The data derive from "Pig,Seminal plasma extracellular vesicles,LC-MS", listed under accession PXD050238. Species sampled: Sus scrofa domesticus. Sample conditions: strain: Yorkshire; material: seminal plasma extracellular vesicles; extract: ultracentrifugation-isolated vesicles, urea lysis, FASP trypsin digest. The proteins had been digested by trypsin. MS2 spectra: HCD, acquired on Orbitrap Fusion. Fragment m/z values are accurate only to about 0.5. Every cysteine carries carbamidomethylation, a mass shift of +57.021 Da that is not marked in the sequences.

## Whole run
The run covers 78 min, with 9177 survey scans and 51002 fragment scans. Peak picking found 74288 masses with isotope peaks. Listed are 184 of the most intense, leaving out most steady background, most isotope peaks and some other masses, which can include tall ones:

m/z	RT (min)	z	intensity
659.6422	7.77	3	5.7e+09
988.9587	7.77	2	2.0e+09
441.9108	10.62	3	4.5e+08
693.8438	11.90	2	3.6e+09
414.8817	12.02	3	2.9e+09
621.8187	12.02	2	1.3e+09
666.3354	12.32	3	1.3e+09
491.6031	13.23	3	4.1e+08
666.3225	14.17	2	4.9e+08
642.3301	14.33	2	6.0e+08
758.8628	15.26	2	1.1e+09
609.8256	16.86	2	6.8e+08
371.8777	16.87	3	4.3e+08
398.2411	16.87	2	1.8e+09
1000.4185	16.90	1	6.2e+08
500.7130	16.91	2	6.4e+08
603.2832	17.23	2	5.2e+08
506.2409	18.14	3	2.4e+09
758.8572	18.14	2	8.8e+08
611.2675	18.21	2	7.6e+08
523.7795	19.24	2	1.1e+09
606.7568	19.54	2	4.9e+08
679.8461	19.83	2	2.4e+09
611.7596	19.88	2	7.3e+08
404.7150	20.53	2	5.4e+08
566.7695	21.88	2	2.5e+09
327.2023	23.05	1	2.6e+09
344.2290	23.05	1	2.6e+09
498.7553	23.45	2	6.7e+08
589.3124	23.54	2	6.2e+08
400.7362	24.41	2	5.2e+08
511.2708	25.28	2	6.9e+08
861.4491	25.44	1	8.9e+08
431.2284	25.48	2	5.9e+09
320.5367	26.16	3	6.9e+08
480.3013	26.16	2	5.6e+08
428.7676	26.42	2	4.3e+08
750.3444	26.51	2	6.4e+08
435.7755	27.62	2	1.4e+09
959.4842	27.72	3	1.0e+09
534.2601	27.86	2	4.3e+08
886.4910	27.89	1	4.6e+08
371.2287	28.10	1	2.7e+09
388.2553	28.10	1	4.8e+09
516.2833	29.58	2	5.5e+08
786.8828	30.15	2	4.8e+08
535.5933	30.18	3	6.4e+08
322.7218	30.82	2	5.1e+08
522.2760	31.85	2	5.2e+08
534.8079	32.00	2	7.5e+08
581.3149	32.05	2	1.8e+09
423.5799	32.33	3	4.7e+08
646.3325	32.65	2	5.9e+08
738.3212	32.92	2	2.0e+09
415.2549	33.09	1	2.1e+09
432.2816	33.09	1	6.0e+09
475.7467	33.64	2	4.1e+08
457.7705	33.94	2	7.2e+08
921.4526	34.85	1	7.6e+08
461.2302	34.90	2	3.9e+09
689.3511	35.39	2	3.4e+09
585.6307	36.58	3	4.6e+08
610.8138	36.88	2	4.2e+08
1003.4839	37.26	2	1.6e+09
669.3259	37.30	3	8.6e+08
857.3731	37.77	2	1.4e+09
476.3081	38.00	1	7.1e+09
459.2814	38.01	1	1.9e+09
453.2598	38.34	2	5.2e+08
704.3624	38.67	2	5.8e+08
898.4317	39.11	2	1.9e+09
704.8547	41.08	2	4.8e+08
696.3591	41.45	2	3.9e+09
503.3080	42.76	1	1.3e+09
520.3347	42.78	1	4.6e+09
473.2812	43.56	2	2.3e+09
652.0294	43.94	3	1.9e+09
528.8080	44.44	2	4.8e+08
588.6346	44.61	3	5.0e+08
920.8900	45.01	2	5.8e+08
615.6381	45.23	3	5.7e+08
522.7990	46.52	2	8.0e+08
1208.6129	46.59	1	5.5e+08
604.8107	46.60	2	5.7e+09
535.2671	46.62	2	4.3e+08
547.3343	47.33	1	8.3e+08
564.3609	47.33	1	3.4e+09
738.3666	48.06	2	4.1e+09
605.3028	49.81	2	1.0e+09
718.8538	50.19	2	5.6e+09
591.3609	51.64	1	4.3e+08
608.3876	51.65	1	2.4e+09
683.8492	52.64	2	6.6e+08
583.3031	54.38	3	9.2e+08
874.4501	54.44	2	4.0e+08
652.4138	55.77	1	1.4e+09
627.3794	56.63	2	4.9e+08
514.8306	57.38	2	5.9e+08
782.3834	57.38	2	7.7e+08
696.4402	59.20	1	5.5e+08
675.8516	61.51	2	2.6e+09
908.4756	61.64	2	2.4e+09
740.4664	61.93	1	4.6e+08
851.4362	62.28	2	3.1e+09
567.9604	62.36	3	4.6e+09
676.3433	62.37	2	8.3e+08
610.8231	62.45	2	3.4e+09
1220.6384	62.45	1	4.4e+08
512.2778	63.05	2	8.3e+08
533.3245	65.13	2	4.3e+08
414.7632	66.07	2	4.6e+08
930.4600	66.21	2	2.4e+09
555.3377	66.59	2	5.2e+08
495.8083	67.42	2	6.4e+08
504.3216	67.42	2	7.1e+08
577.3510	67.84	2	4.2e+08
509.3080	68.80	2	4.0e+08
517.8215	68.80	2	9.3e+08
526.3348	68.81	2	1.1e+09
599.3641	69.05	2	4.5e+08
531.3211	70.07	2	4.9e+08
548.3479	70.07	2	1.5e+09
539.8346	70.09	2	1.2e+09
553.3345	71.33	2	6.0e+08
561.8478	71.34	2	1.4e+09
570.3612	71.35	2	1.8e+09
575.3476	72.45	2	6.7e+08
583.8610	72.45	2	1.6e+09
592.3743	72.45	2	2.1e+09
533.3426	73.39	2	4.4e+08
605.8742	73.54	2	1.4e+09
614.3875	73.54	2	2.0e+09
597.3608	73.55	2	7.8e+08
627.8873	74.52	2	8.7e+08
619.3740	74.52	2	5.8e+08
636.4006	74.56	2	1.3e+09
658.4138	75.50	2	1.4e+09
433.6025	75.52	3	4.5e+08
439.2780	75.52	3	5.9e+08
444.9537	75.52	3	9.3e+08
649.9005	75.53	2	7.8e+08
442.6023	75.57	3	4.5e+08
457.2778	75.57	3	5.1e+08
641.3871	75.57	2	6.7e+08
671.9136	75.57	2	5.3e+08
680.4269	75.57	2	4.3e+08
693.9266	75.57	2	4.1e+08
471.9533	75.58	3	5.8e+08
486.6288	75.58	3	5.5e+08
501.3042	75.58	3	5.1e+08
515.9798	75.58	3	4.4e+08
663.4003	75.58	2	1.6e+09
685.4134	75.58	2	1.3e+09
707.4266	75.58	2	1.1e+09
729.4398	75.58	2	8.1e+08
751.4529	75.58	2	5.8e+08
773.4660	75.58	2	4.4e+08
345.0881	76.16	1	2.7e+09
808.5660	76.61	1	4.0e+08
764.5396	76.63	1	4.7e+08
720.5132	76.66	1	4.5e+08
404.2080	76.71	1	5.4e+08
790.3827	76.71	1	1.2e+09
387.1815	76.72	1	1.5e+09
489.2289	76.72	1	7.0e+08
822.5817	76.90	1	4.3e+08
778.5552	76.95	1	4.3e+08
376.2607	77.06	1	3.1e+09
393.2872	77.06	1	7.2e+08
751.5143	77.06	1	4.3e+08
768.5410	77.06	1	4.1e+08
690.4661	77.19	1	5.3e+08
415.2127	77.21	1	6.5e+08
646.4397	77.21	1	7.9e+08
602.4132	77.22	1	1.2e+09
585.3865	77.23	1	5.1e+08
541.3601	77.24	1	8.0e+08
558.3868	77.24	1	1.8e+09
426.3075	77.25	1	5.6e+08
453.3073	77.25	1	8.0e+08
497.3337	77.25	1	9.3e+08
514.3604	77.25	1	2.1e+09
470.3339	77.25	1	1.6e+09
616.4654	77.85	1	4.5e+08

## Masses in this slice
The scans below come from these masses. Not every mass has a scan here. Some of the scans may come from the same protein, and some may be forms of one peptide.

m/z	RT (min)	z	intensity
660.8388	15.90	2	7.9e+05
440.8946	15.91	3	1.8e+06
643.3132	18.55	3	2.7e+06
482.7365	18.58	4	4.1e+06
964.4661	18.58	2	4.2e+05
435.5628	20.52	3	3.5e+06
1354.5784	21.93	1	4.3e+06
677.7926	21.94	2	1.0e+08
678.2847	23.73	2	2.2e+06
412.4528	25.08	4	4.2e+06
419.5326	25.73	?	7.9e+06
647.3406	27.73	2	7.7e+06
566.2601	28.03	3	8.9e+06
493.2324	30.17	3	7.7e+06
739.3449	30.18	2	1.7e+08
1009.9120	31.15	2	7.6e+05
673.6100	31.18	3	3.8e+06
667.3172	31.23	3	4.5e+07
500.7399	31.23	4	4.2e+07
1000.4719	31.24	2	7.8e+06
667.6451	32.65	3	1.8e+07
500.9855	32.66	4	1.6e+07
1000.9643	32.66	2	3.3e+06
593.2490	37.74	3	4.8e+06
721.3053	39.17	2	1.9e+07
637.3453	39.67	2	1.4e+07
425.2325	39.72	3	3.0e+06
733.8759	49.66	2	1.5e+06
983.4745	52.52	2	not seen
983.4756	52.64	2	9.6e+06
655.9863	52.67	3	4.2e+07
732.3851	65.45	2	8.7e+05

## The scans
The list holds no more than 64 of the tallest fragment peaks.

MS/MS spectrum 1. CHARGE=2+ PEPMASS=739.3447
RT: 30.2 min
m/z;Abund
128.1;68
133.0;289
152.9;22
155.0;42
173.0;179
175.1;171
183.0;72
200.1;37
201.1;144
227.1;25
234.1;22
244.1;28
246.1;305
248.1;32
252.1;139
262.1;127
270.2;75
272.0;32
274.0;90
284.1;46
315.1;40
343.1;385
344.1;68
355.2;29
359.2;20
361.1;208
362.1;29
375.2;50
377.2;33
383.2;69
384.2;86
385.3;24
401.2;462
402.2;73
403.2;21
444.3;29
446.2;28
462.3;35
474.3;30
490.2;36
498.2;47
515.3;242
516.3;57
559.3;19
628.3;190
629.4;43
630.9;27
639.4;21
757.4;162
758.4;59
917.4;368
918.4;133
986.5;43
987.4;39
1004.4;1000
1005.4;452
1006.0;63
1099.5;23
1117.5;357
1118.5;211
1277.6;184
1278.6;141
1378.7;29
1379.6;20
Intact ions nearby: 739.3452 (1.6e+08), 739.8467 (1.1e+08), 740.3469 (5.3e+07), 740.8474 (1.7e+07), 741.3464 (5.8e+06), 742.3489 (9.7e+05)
Hits:
1. VTCLSCELNPER (confidence 0.99)
Peak identities: a2 = 173.0, y1 = 175.1, b2-18 = 183.0, b2 = 201.1, b3-18 = 343.1, b3 = 361.1, b3 iso1 = 362.1, y3-18 = 383.2, y3-17 = 384.2, y3-17 iso1 = 385.3, y3 = 401.2, y3 iso1 = 402.2, a4 = 446.2, b4 = 474.3, y4-17 = 498.2, y4 = 515.3, y4 iso1 = 516.3, y5 = 628.3, y5 iso1 = 629.4, y10^2 = 639.4, y6 = 757.4, y6 iso1 = 758.4, y7 = 917.4, y7 iso1 = 918.4, y8-18 = 986.5, y8 = 1004.4, y8 iso1 = 1005.4, y9-18 = 1099.5, y9 = 1117.5, y9 iso1 = 1118.5, y10 = 1277.6, y10 iso1 = 1278.6, y11 = 1378.7, y11 iso1 = 1379.6

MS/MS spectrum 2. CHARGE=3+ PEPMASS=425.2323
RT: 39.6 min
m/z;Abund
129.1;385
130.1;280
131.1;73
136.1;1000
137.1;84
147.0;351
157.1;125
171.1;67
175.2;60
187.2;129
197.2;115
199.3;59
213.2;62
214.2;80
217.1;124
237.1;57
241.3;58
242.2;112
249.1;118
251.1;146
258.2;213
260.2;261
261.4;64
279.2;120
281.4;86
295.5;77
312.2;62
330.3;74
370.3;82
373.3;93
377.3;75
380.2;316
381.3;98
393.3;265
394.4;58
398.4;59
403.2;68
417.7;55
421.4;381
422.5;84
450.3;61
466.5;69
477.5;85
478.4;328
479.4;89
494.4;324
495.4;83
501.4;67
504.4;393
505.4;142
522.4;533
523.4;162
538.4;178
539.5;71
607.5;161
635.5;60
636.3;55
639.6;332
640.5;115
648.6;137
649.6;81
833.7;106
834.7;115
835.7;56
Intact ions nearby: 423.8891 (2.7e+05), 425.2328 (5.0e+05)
Hits:
1. RTYTLTDYLK (confidence 0.99)
Peak identities: a1 or y1-18 = 129.1, Y immonium = 136.1, y1 = 147.0, b2-17 = 241.3, y2-18 = 242.2, b2 = 258.2, y2 = 260.2, a3 = 393.3, b3-18 = 403.2, b3 = 421.4, b3 iso1 = 422.5, b4-18 = 504.4, b4-18 iso1 = 505.4, b4 = 522.4, b4 iso1 = 523.4, y4 = 538.4, y4 iso1 = 539.5, b5 = 635.5, y5 = 639.6, y5 iso1 = 640.5

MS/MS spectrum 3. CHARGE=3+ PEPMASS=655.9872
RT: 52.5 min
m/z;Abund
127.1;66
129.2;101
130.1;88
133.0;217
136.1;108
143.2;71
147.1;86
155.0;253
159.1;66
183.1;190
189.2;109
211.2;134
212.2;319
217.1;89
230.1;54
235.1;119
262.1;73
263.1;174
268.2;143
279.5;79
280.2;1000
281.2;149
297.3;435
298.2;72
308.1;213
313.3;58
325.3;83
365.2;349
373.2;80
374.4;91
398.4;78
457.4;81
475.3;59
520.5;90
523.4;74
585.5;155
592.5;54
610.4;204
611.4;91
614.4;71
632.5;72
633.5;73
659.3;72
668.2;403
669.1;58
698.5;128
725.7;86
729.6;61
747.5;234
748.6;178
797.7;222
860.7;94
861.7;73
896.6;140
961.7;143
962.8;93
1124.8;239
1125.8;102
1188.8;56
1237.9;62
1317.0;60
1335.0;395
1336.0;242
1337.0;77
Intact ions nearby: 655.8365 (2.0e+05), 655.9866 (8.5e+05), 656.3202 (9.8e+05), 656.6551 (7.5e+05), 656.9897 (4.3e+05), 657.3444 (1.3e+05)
Hits:
1. CFGPGLPLYTLHSSSSDK (confidence 0.99)
Peak identities: y1-18 = 129.2, Y immonium = 136.1, y1 = 147.1, a2 = 280.2, b2 = 308.1, b3 = 365.2, y7^2 = 374.4, y5 = 523.4, y6-18 = 592.5, y6 = 610.4, y6 iso1 = 611.4, b6-18 = 614.4, b6 = 632.5, y12^2 = 668.2, y7 = 747.5, y8 = 860.7, y9 = 961.7, y9 iso1 = 962.8, y10 = 1124.8, y10 iso1 = 1125.8, y11 = 1237.9, y12-18 = 1317.0, y12 = 1335.0, y12 iso1 = 1336.0

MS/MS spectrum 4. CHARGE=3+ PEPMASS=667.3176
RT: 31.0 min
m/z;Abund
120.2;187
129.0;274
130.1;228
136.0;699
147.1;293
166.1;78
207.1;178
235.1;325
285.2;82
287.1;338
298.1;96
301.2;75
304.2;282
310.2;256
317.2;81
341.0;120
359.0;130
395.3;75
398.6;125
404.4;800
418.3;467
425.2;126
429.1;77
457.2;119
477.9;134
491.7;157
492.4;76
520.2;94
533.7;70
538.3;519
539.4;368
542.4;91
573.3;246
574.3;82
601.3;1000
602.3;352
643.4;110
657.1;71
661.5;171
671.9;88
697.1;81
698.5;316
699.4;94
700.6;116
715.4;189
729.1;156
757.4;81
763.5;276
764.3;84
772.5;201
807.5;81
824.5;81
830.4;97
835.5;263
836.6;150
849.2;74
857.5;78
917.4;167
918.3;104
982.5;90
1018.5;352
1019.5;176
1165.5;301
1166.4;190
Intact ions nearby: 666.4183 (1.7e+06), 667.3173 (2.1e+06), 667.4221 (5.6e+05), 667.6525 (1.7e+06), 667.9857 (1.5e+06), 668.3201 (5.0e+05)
Hits:
1. FRPAEPHFTSDGNSFYK (confidence 0.99)
Peak identities: F immonium = 120.2, y1-18 = 129.0, Y immonium = 136.0, y1 = 147.1, b2-17 = 287.1, b5^2 = 301.2, b2 = 304.2, y2 = 310.2, b7^2 = 418.3, y3 = 457.2, b8^2 = 491.7, b9^2 = 542.4, a5 = 573.3, b5 = 601.3, b5 iso1 = 602.3, prec-18^3 = 661.5, b12^2 = 671.9, b6 = 698.5, b6 iso1 = 699.4, y12^2 = 700.6, y6 = 715.4, b13^2 = 729.1, b14-18^2 = 763.5, b14^2 = 772.5, a7 = 807.5, y7 = 830.4, b7 = 835.5, b7 iso1 = 836.6, y15^2 = 849.2, y8 = 917.4, y8 iso1 = 918.3, b8 = 982.5, y9 = 1018.5, y9 iso1 = 1019.5, y10 = 1165.5, y10 iso1 = 1166.4

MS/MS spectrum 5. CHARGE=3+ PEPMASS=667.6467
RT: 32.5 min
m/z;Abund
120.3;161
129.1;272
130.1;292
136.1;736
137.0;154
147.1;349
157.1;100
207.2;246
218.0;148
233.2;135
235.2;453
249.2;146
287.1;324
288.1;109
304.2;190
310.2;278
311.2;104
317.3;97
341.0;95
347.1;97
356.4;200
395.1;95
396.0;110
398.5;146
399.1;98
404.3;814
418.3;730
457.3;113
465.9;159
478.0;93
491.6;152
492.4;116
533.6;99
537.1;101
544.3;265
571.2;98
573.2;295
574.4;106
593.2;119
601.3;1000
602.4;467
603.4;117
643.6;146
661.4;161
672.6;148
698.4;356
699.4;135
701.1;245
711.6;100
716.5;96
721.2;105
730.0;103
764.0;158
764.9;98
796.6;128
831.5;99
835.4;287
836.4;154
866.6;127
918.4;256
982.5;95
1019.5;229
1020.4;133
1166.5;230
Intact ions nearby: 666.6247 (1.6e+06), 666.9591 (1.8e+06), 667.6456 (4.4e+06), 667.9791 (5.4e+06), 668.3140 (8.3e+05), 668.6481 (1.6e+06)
Compared with scan 4, this peptide measures about 0.99 Da heavier. Recurring here: scan 4's b6, b7, b7^2, b8, y1, y2, y3 and y12^2.
Hits:
1. FRPAEPHFTSDGN(+0.98)SFYK (confidence 0.95)
Peak identities: Y immonium = 136.1, y1 = 147.1, b2 = 304.2, y2 = 310.2, b7^2 = 418.3, y3 = 457.3, y4 = 544.3, b5 = 601.3, b5 iso1 = 602.4, b11^2 or y11-18^2 = 643.6, b6 = 698.4, b6 iso1 = 699.4, y12^2 = 701.1, y6 = 716.5, b14-18^2 = 764.0, y7 = 831.5, b7 = 835.4, b7 iso1 = 836.4, y8 = 918.4, b8 = 982.5, y9 = 1019.5, y9 iso1 = 1020.4, y10 = 1166.5

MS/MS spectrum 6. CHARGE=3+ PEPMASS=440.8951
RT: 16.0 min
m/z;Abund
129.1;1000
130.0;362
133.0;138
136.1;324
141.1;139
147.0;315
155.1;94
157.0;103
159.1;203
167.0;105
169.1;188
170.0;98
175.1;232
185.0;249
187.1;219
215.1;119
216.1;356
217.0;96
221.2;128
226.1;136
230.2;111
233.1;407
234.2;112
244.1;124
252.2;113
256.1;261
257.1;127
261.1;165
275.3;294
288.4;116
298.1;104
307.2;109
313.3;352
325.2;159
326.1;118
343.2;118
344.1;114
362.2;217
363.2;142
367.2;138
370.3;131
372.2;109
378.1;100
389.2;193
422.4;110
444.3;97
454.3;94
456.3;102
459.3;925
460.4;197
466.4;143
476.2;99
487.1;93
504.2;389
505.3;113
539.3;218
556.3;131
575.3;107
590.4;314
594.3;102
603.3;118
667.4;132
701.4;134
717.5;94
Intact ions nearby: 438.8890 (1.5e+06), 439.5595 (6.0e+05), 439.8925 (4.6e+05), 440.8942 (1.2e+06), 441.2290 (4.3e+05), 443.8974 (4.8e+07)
Hits:
1. M(+15.99)LQDVQMPSKK (confidence 0.99)
Peak identities: y1-18 = 129.1, y1 = 147.0, a2 = 233.1, b2 = 261.1, y2 = 275.3, y3 = 362.2, b3-17 = 372.2, b3 = 389.2, y4 = 459.3, y4 iso1 = 460.4, b4 = 504.2, b4 iso1 = 505.3, y5 = 590.4, b5 = 603.3

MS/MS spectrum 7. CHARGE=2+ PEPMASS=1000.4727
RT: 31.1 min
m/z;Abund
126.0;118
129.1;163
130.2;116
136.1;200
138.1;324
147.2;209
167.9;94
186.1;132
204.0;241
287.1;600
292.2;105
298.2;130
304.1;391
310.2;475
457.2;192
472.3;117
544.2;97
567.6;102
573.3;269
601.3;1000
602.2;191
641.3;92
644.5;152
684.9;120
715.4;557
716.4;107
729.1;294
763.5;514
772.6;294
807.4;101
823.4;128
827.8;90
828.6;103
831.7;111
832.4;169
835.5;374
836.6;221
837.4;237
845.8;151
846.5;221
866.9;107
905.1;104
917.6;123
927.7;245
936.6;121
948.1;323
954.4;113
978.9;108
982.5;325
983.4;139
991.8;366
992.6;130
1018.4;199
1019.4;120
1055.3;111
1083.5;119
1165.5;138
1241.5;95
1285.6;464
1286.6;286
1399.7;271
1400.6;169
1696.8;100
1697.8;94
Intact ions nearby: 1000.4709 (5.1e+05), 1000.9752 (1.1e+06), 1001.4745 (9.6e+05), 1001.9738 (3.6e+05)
Same neutral mass as scan 4, in a different charge state and at about the same time. The peaks in common include scan 4's b14^2, y1, y2, y3, y6, y8, y9 and y10.
Hits:
1. FRPAEPHFTSDGNSFYK (confidence 0.99)
Peak identities: y1-18 = 129.1, Y immonium = 136.1, y1 = 147.2, b2-17 = 287.1, y2-18 = 292.2, b2 = 304.1, y2 = 310.2, y3 = 457.2, b4 = 472.3, y4 = 544.2, a5 = 573.3, b5 = 601.3, b5 iso1 = 602.2, y5-17 = 641.3, y6 = 715.4, y6 iso1 = 716.4, b14-18^2 = 763.5, b14^2 = 772.6, a7 = 807.4, b7 = 835.5, b7 iso1 = 836.6, y8 = 917.6, b8 = 982.5, b8 iso1 = 983.4, prec-18^2 = 991.8, y9 = 1018.4, y9 iso1 = 1019.4, b9 = 1083.5, y10 = 1165.5, b11 = 1285.6, b11 iso1 = 1286.6, y12 = 1399.7, y12 iso1 = 1400.6, y15 = 1696.8, y15 iso1 = 1697.8

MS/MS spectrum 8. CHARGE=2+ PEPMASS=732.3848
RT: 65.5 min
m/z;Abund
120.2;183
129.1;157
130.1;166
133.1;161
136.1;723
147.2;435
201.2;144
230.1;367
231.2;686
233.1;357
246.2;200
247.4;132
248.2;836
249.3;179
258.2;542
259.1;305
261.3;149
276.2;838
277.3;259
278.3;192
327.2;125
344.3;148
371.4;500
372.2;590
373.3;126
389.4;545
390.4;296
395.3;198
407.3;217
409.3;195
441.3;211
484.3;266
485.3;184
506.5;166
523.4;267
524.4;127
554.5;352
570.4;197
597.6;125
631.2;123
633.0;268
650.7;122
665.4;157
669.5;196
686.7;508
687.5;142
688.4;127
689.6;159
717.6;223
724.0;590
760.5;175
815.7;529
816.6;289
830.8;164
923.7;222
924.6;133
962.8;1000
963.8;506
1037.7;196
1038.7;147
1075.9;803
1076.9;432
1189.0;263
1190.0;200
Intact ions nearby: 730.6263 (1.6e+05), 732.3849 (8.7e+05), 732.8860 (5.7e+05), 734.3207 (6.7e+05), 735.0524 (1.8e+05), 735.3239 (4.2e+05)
Hits:
1. QFILFEYNYVK (confidence 0.99)
Peak identities: F immonium = 120.2, Y immonium = 136.1, y1 = 147.2, y2 = 246.2, a2 = 248.2, b2-18 = 258.2, b2 = 276.2, b3-18 = 371.4, b3 = 389.4, y3 = 409.3, y4-17 = 506.5, y4 = 523.4, y5-17 = 669.5, y5 = 686.7, y5 iso1 = 687.5, b6-18 = 760.5, y6 = 815.7, y6 iso1 = 816.6, b7-18 = 923.7, y7 = 962.8, y7 iso1 = 963.8, b8-18 = 1037.7, y8 = 1075.9, y8 iso1 = 1076.9, y9 = 1189.0, y9 iso1 = 1190.0

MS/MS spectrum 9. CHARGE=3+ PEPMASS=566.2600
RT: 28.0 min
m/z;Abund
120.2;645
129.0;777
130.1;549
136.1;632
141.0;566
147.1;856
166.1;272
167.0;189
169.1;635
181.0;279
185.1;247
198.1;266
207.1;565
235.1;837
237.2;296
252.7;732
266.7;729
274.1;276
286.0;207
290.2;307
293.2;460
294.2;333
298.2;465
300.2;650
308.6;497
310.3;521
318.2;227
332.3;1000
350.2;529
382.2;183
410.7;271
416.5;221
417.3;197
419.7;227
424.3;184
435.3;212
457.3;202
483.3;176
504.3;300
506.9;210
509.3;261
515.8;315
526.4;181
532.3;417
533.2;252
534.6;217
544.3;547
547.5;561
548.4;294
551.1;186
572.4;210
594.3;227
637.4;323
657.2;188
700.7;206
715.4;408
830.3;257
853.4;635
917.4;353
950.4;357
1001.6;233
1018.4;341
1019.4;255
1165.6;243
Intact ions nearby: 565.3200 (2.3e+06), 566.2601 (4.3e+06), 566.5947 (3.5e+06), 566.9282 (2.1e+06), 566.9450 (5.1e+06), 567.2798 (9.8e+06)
Relative to scan 7, this peptide measures about 303.17 Da lighter. Shared peaks include scan 7's y1, y2, y3, y4, y6, y8, y9 and y10. Shifted by that mass: scan 7's b4 to 169.1 (b2 here), b5 to 298.2 (b3 here), b7 to 532.3 (b5 here).
Hits:
1. PAEPHFTSDGNSFYK (confidence 0.99)
Peak identities: F immonium = 120.2, Y immonium = 136.1, a2 = 141.0, y1 = 147.1, b2 = 169.1, b5^2 = 266.7, b3 = 298.2, y2 = 310.3, y11^3 = 435.3, y3 = 457.3, y4-18 = 526.4, b5 = 532.3, y4 = 544.3, y12^2 = 700.7, y6 = 715.4, y7 = 830.3, y8 = 917.4, y9 = 1018.4, y9 iso1 = 1019.4, y10 = 1165.6

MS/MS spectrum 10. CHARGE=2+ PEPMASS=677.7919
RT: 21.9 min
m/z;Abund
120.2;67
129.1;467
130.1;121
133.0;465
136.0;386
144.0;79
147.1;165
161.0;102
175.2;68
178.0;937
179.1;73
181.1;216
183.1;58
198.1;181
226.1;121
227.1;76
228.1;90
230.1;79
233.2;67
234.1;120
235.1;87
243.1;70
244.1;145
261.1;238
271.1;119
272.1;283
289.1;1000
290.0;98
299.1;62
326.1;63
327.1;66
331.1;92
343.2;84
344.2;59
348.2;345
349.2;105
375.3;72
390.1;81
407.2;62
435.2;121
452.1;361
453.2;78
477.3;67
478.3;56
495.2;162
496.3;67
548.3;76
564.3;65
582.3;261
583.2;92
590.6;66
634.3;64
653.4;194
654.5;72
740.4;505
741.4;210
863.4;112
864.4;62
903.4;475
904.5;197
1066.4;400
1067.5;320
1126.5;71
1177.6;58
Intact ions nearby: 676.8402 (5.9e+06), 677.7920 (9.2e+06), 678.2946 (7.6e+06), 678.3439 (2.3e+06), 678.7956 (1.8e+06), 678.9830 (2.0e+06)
Hits:
1. CQYYSASFSNK (confidence 0.99)
Peak identities: F immonium = 120.2, y1-18 = 129.1, a1 = 133.0, Y immonium = 136.0, y1 = 147.1, y2-18 = 243.1, y2-17 = 244.1, y2 or a2 = 261.1, b2-18 = 271.1, b2-17 = 272.1, b2 = 289.1, y6^2 = 327.1, y3-17 = 331.1, y3 = 348.2, b3-17 = 435.2, b3 = 452.1, b3 iso1 = 453.2, y4-18 = 477.3, y4 = 495.2, y4 iso1 = 496.3, y5-18 = 564.3, y5 = 582.3, y5 iso1 = 583.2, y6 = 653.4, y6 iso1 = 654.5, y7 = 740.4, y7 iso1 = 741.4, y8 = 903.4, y8 iso1 = 904.5, y9 = 1066.4, y9 iso1 = 1067.5, y10-17 = 1177.6

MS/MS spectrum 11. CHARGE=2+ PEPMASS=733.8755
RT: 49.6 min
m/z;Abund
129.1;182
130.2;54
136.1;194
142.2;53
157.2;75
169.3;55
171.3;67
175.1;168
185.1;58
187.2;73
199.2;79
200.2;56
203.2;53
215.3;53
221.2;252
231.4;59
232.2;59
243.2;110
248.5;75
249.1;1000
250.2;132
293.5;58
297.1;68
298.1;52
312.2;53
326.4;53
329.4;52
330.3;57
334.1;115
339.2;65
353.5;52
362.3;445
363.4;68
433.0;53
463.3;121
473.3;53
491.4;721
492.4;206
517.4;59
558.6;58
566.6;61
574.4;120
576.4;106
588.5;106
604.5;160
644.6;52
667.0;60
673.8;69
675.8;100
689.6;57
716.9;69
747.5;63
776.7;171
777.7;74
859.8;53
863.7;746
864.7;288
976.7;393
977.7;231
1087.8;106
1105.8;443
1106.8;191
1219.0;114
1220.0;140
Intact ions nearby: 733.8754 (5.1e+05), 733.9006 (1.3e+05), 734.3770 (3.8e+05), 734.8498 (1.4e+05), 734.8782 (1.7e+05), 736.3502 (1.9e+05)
Hits:
1. (-17.03)-QHIEISTTGWVGR (confidence 0.99)
Peak identities: y1 = 175.1, y2-17 = 215.3, a2 = 221.2, b2-18 = 231.4, b2 = 249.1, a3 = 334.1, b3 = 362.3, b3 iso1 = 363.4, a4 = 463.3, b4-18 = 473.3, b4 = 491.4, b4 iso1 = 492.4, y4 = 517.4, y5 = 574.4, a5 = 576.4, b5 = 604.5, y6 = 675.8, y7 = 776.7, y7 iso1 = 777.7, y8 = 863.7, y8 iso1 = 864.7, y9 = 976.7, y9 iso1 = 977.7, y10-18 = 1087.8, y10 = 1105.8, y10 iso1 = 1106.8, y11 = 1219.0

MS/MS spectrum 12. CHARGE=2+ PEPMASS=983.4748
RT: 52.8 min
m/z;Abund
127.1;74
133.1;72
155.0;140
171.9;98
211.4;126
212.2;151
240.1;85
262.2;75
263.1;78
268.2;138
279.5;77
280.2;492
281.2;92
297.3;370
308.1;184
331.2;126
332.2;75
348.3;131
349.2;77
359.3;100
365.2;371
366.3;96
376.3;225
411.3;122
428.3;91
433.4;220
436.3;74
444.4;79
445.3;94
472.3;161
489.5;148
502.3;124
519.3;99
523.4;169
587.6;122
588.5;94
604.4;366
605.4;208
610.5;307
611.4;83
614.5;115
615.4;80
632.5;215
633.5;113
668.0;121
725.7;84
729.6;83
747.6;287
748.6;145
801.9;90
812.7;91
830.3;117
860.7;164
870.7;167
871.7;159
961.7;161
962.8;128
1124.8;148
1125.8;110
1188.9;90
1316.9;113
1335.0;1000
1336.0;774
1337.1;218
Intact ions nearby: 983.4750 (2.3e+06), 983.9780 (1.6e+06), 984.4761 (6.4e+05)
The same neutral mass as scan 3, at another charge and at about the same time. Recurring here: that scan's y5, y6, y7, y8, y9, y10, y12 and y12^2.
Hits:
1. CFGPGLPLYTLHSSSSDK (confidence 0.99)
Peak identities: a1 = 133.1, y2 = 262.2, a2 = 280.2, b2 = 308.1, b3 = 365.2, b3 iso1 = 366.3, y4 = 436.3, b4-18 = 444.4, b5 = 519.3, y5 = 523.4, a6 = 604.4, y6 = 610.5, y6 iso1 = 611.4, b6-18 = 614.5, b6 = 632.5, b6 iso1 = 633.5, y12^2 = 668.0, b7 = 729.6, y7 = 747.6, y7 iso1 = 748.6, y16^2 = 830.3, y8 = 860.7, y9 = 961.7, y10 = 1124.8, y10 iso1 = 1125.8, y12-18 = 1316.9, y12 = 1335.0, y12 iso1 = 1336.0

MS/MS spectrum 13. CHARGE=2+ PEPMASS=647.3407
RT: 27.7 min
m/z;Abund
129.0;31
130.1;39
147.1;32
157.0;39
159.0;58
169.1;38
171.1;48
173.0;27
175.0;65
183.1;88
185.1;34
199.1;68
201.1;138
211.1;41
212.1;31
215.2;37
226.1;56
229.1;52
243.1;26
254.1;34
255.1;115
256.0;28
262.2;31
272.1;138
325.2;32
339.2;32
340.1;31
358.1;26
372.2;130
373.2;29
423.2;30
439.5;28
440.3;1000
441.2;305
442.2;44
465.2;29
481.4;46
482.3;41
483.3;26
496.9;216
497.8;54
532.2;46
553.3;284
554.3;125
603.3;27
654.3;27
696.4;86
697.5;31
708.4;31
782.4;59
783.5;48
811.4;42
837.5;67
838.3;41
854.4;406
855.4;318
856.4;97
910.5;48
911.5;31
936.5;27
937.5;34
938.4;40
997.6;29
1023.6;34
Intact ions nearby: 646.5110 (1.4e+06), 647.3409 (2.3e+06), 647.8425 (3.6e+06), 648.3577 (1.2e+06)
Hits:
1. WDAPLRDPAPR (confidence 0.99)
Peak identities: y1 = 175.0, y2-18 = 254.1, y2-17 = 255.1, y2 = 272.1, y3-18 = 325.2, y4-17 = 423.2, y4 = 440.3, y4 iso1 = 441.2, y9^2 = 496.9, b7-17 = 837.5, b7-17 iso1 = 838.3, b7 = 854.4

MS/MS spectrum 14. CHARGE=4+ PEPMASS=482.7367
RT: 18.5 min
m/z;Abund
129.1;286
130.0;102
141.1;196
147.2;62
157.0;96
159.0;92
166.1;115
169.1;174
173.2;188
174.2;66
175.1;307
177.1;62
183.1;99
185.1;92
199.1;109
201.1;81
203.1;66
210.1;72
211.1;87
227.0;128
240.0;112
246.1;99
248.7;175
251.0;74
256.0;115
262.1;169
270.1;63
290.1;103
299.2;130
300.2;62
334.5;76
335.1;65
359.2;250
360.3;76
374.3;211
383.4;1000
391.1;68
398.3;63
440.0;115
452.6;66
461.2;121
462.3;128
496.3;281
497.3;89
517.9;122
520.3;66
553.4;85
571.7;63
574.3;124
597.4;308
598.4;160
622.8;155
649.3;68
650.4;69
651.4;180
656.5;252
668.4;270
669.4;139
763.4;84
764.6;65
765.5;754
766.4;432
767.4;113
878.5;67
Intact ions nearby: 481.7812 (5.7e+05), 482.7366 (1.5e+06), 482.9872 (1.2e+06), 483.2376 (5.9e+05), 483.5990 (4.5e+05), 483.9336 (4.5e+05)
Hits:
1. TCEKEEDSALPATHLAR (confidence 0.99)
Peak identities: y1 = 175.1, y2 = 246.1, y4^2 = 248.7, b2 = 262.1, y5^2 = 299.2, y3 = 359.2, y3 iso1 = 360.3, y7^2 = 383.4, b3 = 391.1, y8^2 = 440.0, y4 = 496.3, y4 iso1 = 497.3, y5 = 597.4, y5 iso1 = 598.4, y6-18 = 650.4, y6-17 = 651.4, y6 = 668.4, y6 iso1 = 669.4, y7 = 765.5, y7 iso1 = 766.4, y8 = 878.5

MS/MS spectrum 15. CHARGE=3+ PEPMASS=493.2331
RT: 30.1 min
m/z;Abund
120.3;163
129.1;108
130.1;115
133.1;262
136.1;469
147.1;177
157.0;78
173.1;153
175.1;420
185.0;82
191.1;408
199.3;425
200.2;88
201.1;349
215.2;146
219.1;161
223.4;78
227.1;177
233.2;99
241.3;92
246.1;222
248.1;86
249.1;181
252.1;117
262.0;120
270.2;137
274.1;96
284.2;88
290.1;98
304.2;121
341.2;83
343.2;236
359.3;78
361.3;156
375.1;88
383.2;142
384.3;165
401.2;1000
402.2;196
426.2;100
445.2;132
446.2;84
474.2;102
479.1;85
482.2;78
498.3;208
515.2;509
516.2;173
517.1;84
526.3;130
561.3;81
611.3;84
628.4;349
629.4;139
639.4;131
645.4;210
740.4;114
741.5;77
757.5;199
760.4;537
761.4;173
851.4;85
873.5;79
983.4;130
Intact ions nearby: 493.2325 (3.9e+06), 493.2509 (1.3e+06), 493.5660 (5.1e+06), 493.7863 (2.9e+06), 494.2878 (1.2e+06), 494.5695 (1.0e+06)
Same neutral mass as scan 1, at another charge and at about the same time. The peaks in common include that scan's b2, b4, y1, y3, y4, y5, y6 and y10^2.
Hits:
1. VTCLSCELNPER (confidence 0.99)
Peak identities: y1-18 = 157.0, a2 = 173.1, y1 = 175.1, b2 = 201.1, y2 = 304.2, b3-18 = 343.2, b6^2 or b3 = 361.3, y3-18 = 383.2, y3-17 = 384.3, y3 = 401.2, y3 iso1 = 402.2, b4 = 474.2, b8^2 = 482.2, y4-17 = 498.3, y4 = 515.2, y4 iso1 = 516.2, b5 = 561.3, y5-17 = 611.3, y5 = 628.4, y5 iso1 = 629.4, y10^2 = 639.4, y6 = 757.5

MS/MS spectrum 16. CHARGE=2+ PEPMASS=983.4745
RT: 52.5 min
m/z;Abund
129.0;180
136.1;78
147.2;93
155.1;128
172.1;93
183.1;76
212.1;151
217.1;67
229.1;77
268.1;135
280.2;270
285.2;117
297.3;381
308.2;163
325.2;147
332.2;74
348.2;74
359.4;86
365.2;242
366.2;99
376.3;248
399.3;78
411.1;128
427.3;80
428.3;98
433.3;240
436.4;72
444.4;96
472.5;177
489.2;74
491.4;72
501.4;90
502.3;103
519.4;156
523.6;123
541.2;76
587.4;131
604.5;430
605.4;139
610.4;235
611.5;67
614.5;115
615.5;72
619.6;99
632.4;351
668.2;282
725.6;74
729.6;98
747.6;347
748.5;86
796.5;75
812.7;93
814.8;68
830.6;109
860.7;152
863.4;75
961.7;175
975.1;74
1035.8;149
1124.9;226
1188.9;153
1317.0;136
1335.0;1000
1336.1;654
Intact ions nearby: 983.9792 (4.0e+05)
The same precursor as scan 12 and at about the same time. The peaks in common include that scan's y5, y6, y7, y8, y9, y10, y12 and y12^2.
Hits:
1. CFGPGLPLYTLHSSSSDK (confidence 0.99)
Peak identities: Y immonium = 136.1, y1 = 147.2, a2 = 280.2, b2 = 308.2, y3-17 = 332.2, b3-17 = 348.2, b3 = 365.2, y4 = 436.4, b4-18 = 444.4, a5 = 491.4, b5-18 = 501.4, b5 = 519.4, y5 = 523.6, a6 = 604.5, y6 = 610.4, y6 iso1 = 611.5, b6-18 = 614.5, y11^2 = 619.6, b6 = 632.4, y12^2 = 668.2, b7 = 729.6, y7 = 747.6, y7 iso1 = 748.5, a8 = 814.8, y8 = 860.7, y9 = 961.7, y10 = 1124.9, y12 = 1335.0, y12 iso1 = 1336.1

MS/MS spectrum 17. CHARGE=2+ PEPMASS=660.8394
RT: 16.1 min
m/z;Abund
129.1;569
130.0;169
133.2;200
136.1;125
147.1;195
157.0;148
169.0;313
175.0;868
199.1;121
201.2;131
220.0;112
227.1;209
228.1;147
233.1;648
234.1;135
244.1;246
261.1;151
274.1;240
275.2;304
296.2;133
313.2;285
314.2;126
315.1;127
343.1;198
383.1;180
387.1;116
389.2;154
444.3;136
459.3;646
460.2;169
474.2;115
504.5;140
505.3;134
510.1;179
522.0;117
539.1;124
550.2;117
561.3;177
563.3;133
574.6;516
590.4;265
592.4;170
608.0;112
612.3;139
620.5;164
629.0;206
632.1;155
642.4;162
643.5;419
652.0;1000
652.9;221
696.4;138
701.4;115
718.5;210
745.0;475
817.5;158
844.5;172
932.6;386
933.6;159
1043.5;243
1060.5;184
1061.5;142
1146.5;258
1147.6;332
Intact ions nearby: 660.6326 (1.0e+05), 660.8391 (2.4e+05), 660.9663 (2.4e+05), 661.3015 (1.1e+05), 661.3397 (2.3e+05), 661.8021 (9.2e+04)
Same neutral mass as scan 6, at another charge and at about the same time. The peaks in common include that scan's b2, b3, b4, y1, y2, y4 and y5.
Hits:
1. M(+15.99)LQDVQMPSKK (confidence 0.99)
Peak identities: y1-18 = 129.1, y1 = 147.1, a2 = 233.1, b2 = 261.1, y2 = 275.2, b3 = 389.2, y4 = 459.3, y4 iso1 = 460.2, b4 = 504.5, y5 = 590.4, prec-18^2 = 652.0, y6-17 = 701.4, y6 = 718.5, y7 = 817.5, b7-18 = 844.5, y8 = 932.6, y8 iso1 = 933.6, y9-17 = 1043.5, y9 = 1060.5, y9 iso1 = 1061.5

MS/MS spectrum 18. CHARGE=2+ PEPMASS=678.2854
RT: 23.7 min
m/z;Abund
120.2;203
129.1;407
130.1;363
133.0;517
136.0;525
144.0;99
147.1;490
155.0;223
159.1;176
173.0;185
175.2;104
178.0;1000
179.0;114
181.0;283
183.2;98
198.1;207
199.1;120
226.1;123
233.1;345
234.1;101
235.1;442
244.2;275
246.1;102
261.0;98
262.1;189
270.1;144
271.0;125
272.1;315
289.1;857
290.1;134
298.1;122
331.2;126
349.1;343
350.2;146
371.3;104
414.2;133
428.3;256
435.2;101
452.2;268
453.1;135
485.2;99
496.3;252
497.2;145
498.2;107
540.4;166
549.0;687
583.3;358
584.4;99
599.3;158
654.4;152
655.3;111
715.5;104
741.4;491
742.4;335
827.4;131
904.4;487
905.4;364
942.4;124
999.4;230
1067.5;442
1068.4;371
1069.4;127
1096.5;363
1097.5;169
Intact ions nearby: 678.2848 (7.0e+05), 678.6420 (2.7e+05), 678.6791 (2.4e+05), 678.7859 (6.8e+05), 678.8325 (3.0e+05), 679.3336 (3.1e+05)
Against scan 10, this peptide measures about 0.99 Da heavier. Recurring here: that scan's b2, b3 and y1.
Hits:
1. CQYYSASFSN(+0.98)K (confidence 0.99)
Peak identities: F immonium = 120.2, y1-18 = 129.1, a1 = 133.0, Y immonium = 136.0, y1 = 147.1, y2-18 = 244.2, a2 = 261.0, y2 = 262.1, b2-17 = 272.1, b2 = 289.1, y3-18 = 331.2, y3 = 349.1, y7^2 = 371.3, b3-17 = 435.2, b3 = 452.2, y4 = 496.3, y5 = 583.3, y5 iso1 = 584.4, y6 = 654.4, y7 = 741.4, y8 = 904.4, y9 = 1067.5, y9 iso1 = 1068.4

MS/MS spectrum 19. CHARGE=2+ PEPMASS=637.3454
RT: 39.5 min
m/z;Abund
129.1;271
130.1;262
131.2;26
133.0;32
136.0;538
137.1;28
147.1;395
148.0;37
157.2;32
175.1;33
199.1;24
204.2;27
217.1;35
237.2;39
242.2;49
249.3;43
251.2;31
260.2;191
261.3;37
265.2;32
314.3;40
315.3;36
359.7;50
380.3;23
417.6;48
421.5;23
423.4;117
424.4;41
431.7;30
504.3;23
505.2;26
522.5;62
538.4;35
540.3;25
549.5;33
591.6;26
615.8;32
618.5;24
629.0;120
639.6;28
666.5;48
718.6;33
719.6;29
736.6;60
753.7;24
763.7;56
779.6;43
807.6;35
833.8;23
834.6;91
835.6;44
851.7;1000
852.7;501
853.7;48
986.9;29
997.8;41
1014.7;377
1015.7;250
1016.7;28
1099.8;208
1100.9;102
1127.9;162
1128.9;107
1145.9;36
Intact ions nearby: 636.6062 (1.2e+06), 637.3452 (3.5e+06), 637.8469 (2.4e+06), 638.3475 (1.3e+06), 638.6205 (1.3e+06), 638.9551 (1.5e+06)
Same neutral mass as scan 2, at another charge and at about the same time. Shared peaks include scan 2's b3, b4, y1, y2, y4 and y5.
Hits:
1. RTYTLTDYLK (confidence 0.99)
Peak identities: a1 or y1-18 = 129.1, Y immonium = 136.0, y1 = 147.1, y2 = 260.2, b3 = 421.5, y3 = 423.4, y3 iso1 = 424.4, b4 = 522.5, y4 = 538.4, b5-17 = 618.5, y5 = 639.6, b6-18 = 718.6, b6 = 736.6, b7-17 = 834.6, b7 = 851.7, b7 iso1 = 852.7, b8 = 1014.7, b8 iso1 = 1015.7, y9-18 or a9 = 1099.8, b9 = 1127.9, b9 iso1 = 1128.9

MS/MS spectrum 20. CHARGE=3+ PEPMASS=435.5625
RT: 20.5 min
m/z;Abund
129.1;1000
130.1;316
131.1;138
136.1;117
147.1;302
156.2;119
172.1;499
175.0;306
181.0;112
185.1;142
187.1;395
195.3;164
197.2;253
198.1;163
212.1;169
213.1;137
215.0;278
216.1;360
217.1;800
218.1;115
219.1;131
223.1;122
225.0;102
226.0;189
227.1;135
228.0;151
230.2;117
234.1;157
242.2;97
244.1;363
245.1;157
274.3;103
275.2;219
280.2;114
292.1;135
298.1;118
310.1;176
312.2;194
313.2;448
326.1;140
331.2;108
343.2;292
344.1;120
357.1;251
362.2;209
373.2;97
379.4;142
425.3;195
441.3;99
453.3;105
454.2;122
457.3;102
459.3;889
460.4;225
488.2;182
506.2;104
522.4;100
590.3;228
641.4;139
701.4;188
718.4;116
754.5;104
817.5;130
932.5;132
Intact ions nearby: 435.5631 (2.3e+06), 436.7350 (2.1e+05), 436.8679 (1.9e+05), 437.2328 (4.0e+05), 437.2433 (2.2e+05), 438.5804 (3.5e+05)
Compared with scan 6, the neutral mass is about 16.00 Da lighter. Shared peaks include scan 6's y1, y2, y3, y4 and y5. Shifted by that mass: scan 6's b3 to 373.2, b4 to 488.2.
Hits:
1. MLQDVQMPSKK (confidence 0.99)
Peak identities: y1-18 = 129.1, y1 = 147.1, b3^2 = 187.1, a2 = 217.1, y4^2 = 230.2, y2 = 275.2, y3 = 362.2, b3 = 373.2, y4-18 = 441.3, y4 = 459.3, y4 iso1 = 460.4, b4 = 488.2, y5 = 590.3, y6-17 = 701.4, y6 = 718.4, y7 = 817.5, y8 = 932.5

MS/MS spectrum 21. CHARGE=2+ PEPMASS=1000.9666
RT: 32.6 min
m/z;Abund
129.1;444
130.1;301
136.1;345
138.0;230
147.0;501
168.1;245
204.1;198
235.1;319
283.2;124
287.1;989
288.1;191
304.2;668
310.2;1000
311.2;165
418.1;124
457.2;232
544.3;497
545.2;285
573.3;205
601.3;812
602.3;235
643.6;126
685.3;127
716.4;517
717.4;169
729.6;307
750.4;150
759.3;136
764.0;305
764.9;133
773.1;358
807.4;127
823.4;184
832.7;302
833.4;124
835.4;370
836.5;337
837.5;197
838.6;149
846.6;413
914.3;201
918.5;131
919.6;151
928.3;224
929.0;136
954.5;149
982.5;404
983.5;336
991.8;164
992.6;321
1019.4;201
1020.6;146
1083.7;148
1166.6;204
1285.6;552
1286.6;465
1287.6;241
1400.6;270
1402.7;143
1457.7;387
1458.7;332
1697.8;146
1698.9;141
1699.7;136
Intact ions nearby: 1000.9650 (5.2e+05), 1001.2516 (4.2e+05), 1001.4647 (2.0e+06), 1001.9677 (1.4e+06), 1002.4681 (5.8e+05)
Same neutral mass as scan 5, in a different charge state and at about the same time. Shared peaks include that scan's y1, y2, y3, y4, y6, y8, y9 and y10.
Hits:
1. FRPAEPHFTSDGN(+0.98)SFYK (confidence 0.98)
Peak identities: y1-18 = 129.1, Y immonium = 136.1, y1 = 147.0, b2-17 = 287.1, b2 = 304.2, y2 = 310.2, y3 = 457.2, y4 = 544.3, a5 = 573.3, b5 = 601.3, b5 iso1 = 602.3, b11^2 or y11-18^2 = 643.6, y6 = 716.4, y6 iso1 = 717.4, b13^2 = 729.6, b14^2 = 773.1, a7 = 807.4, b7 = 835.4, b15^2 = 846.6, y8 = 918.5, a8 = 954.5, b8 = 982.5, prec-18^2 = 991.8, y9 = 1019.4, y9 iso1 = 1020.6, b9 = 1083.7, y10 = 1166.6, b11 = 1285.6, b11 iso1 = 1286.6, y12 = 1400.6, b13 = 1457.7, b13 iso1 = 1458.7, y15 = 1697.8, y15 iso1 = 1698.9

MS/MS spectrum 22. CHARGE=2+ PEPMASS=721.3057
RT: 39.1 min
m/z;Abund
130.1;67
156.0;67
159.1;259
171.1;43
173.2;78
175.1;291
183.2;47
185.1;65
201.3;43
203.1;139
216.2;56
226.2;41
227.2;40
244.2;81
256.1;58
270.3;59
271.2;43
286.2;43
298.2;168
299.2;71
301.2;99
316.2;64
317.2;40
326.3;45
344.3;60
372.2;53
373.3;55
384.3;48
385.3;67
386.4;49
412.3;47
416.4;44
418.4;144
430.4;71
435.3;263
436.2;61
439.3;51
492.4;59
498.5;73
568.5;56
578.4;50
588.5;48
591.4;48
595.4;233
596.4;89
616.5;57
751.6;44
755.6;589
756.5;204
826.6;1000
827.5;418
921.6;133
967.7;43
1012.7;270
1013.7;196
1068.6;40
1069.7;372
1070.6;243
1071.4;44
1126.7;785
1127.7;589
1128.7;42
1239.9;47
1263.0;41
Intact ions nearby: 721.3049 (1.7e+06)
Hits:
1. DSLGGWACCPYR (confidence 0.99)
Peak identities: W immonium = 159.1, y1 or a2 = 175.1, b2-18 = 185.1, b2 = 203.1, b3-18 = 298.2, b3 = 316.2, b4 = 373.3, b5-18 = 412.3, y3-17 = 418.4, b5 = 430.4, y3 = 435.3, y3 iso1 = 436.2, y4-17 = 578.4, a6 = 588.5, y4 = 595.4, y4 iso1 = 596.4, b6 = 616.5, y5 = 755.6, y5 iso1 = 756.5, y6 = 826.6, y6 iso1 = 827.5, y7 = 1012.7, y7 iso1 = 1013.7, y8 = 1069.7, y8 iso1 = 1070.6, y9 = 1126.7, y9 iso1 = 1127.7

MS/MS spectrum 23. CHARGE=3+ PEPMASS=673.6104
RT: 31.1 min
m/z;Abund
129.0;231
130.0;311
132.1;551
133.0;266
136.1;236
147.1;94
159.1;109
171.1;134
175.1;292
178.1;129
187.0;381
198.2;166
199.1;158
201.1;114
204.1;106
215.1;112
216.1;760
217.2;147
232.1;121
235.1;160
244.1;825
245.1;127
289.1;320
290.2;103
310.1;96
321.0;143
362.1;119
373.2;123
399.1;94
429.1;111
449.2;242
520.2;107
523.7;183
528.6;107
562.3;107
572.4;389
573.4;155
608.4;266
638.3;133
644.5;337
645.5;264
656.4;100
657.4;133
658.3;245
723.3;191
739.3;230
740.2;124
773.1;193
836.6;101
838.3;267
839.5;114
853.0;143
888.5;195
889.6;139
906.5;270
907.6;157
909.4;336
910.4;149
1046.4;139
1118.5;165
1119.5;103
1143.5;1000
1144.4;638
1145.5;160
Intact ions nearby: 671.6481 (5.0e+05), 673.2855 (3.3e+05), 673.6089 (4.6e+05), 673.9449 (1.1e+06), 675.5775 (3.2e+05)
Hits:
1. GWACCQLPHAVCCEDR (confidence 0.99)
Peak identities: W immonium = 159.1, y1 = 175.1, a2 = 216.1, b2 = 244.1, y2 = 290.2, y8^2 = 523.7, y9^2 = 572.4, y5 = 739.3, y5 iso1 = 740.2, y12^2 = 773.1, y6 = 838.3, y13^2 = 853.0, y14^2 = 888.5, y7 = 909.4, y7 iso1 = 910.4, y8 = 1046.4, y9 = 1143.5, y9 iso1 = 1144.4

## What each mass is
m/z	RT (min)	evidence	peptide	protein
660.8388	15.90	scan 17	M(+15.99)LQDVQMPSKK	DPP4
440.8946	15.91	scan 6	M(+15.99)LQDVQMPSKK	DPP4
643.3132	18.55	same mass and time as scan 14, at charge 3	TCEKEEDSALPATHLAR	Granulin (A0A8D1HG77)
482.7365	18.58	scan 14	TCEKEEDSALPATHLAR	Granulin (A0A8D1HG77)
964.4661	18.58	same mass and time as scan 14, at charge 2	TCEKEEDSALPATHLAR	Granulin (A0A8D1HG77)
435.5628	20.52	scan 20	MLQDVQMPSKK	DPP4
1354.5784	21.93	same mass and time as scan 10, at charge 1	CQYYSASFSNK	DPP4
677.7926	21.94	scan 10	CQYYSASFSNK	DPP4
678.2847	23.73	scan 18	CQYYSASFSN(+0.98)K	DPP4
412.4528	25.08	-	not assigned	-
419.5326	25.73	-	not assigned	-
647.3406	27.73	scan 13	WDAPLRDPAPR	Granulin (A0A8D1HG77)
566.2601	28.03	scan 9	PAEPHFTSDGNSFYK	DPP4
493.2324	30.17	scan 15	VTCLSCELNPER	DPP4
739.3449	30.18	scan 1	VTCLSCELNPER	DPP4
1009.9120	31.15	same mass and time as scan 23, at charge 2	GWACCQLPHAVCCEDR	Granulin (A0A8D1HG77)
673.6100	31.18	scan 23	GWACCQLPHAVCCEDR	Granulin (A0A8D1HG77)
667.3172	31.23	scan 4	FRPAEPHFTSDGNSFYK	DPP4
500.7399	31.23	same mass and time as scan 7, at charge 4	FRPAEPHFTSDGNSFYK	DPP4
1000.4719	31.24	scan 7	FRPAEPHFTSDGNSFYK	DPP4
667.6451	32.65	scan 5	FRPAEPHFTSDGN(+0.98)SFYK	DPP4
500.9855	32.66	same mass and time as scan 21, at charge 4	FRPAEPHFTSDGN(+0.98)SFYK	DPP4
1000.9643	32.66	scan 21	FRPAEPHFTSDGN(+0.98)SFYK	DPP4
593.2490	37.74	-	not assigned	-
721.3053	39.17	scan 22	DSLGGWACCPYR	Granulin (A0A8D1HG77)
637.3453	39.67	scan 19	RTYTLTDYLK	DPP4
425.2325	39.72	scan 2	RTYTLTDYLK	DPP4
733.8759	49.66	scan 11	(-17.03)-QHIEISTTGWVGR	DPP4
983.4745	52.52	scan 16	CFGPGLPLYTLHSSSSDK	DPP4
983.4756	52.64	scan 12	CFGPGLPLYTLHSSSSDK	DPP4
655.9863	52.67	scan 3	CFGPGLPLYTLHSSSSDK	DPP4
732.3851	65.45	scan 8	QFILFEYNYVK	DPP4

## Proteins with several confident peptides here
- Scans 1, 2, 3, 4, 5, 6, 7, 8, 9, 10, 11, 12, 15, 16, 17, 18, 19, 20 and 21: 9 peptides of Dipeptidyl peptidase 4 (DPP4, P22411). These scans cover residues 41-50, 112-122, 344-373, 442-464, 472-489 and 503-513 of its 766 residues.
- Scans 13, 14, 22 and 23: 4 peptides of Granulin (A0A8D1HG77). These scans cover residues 531-546, 562-578, 599-610 and 680-690 of its 693 residues.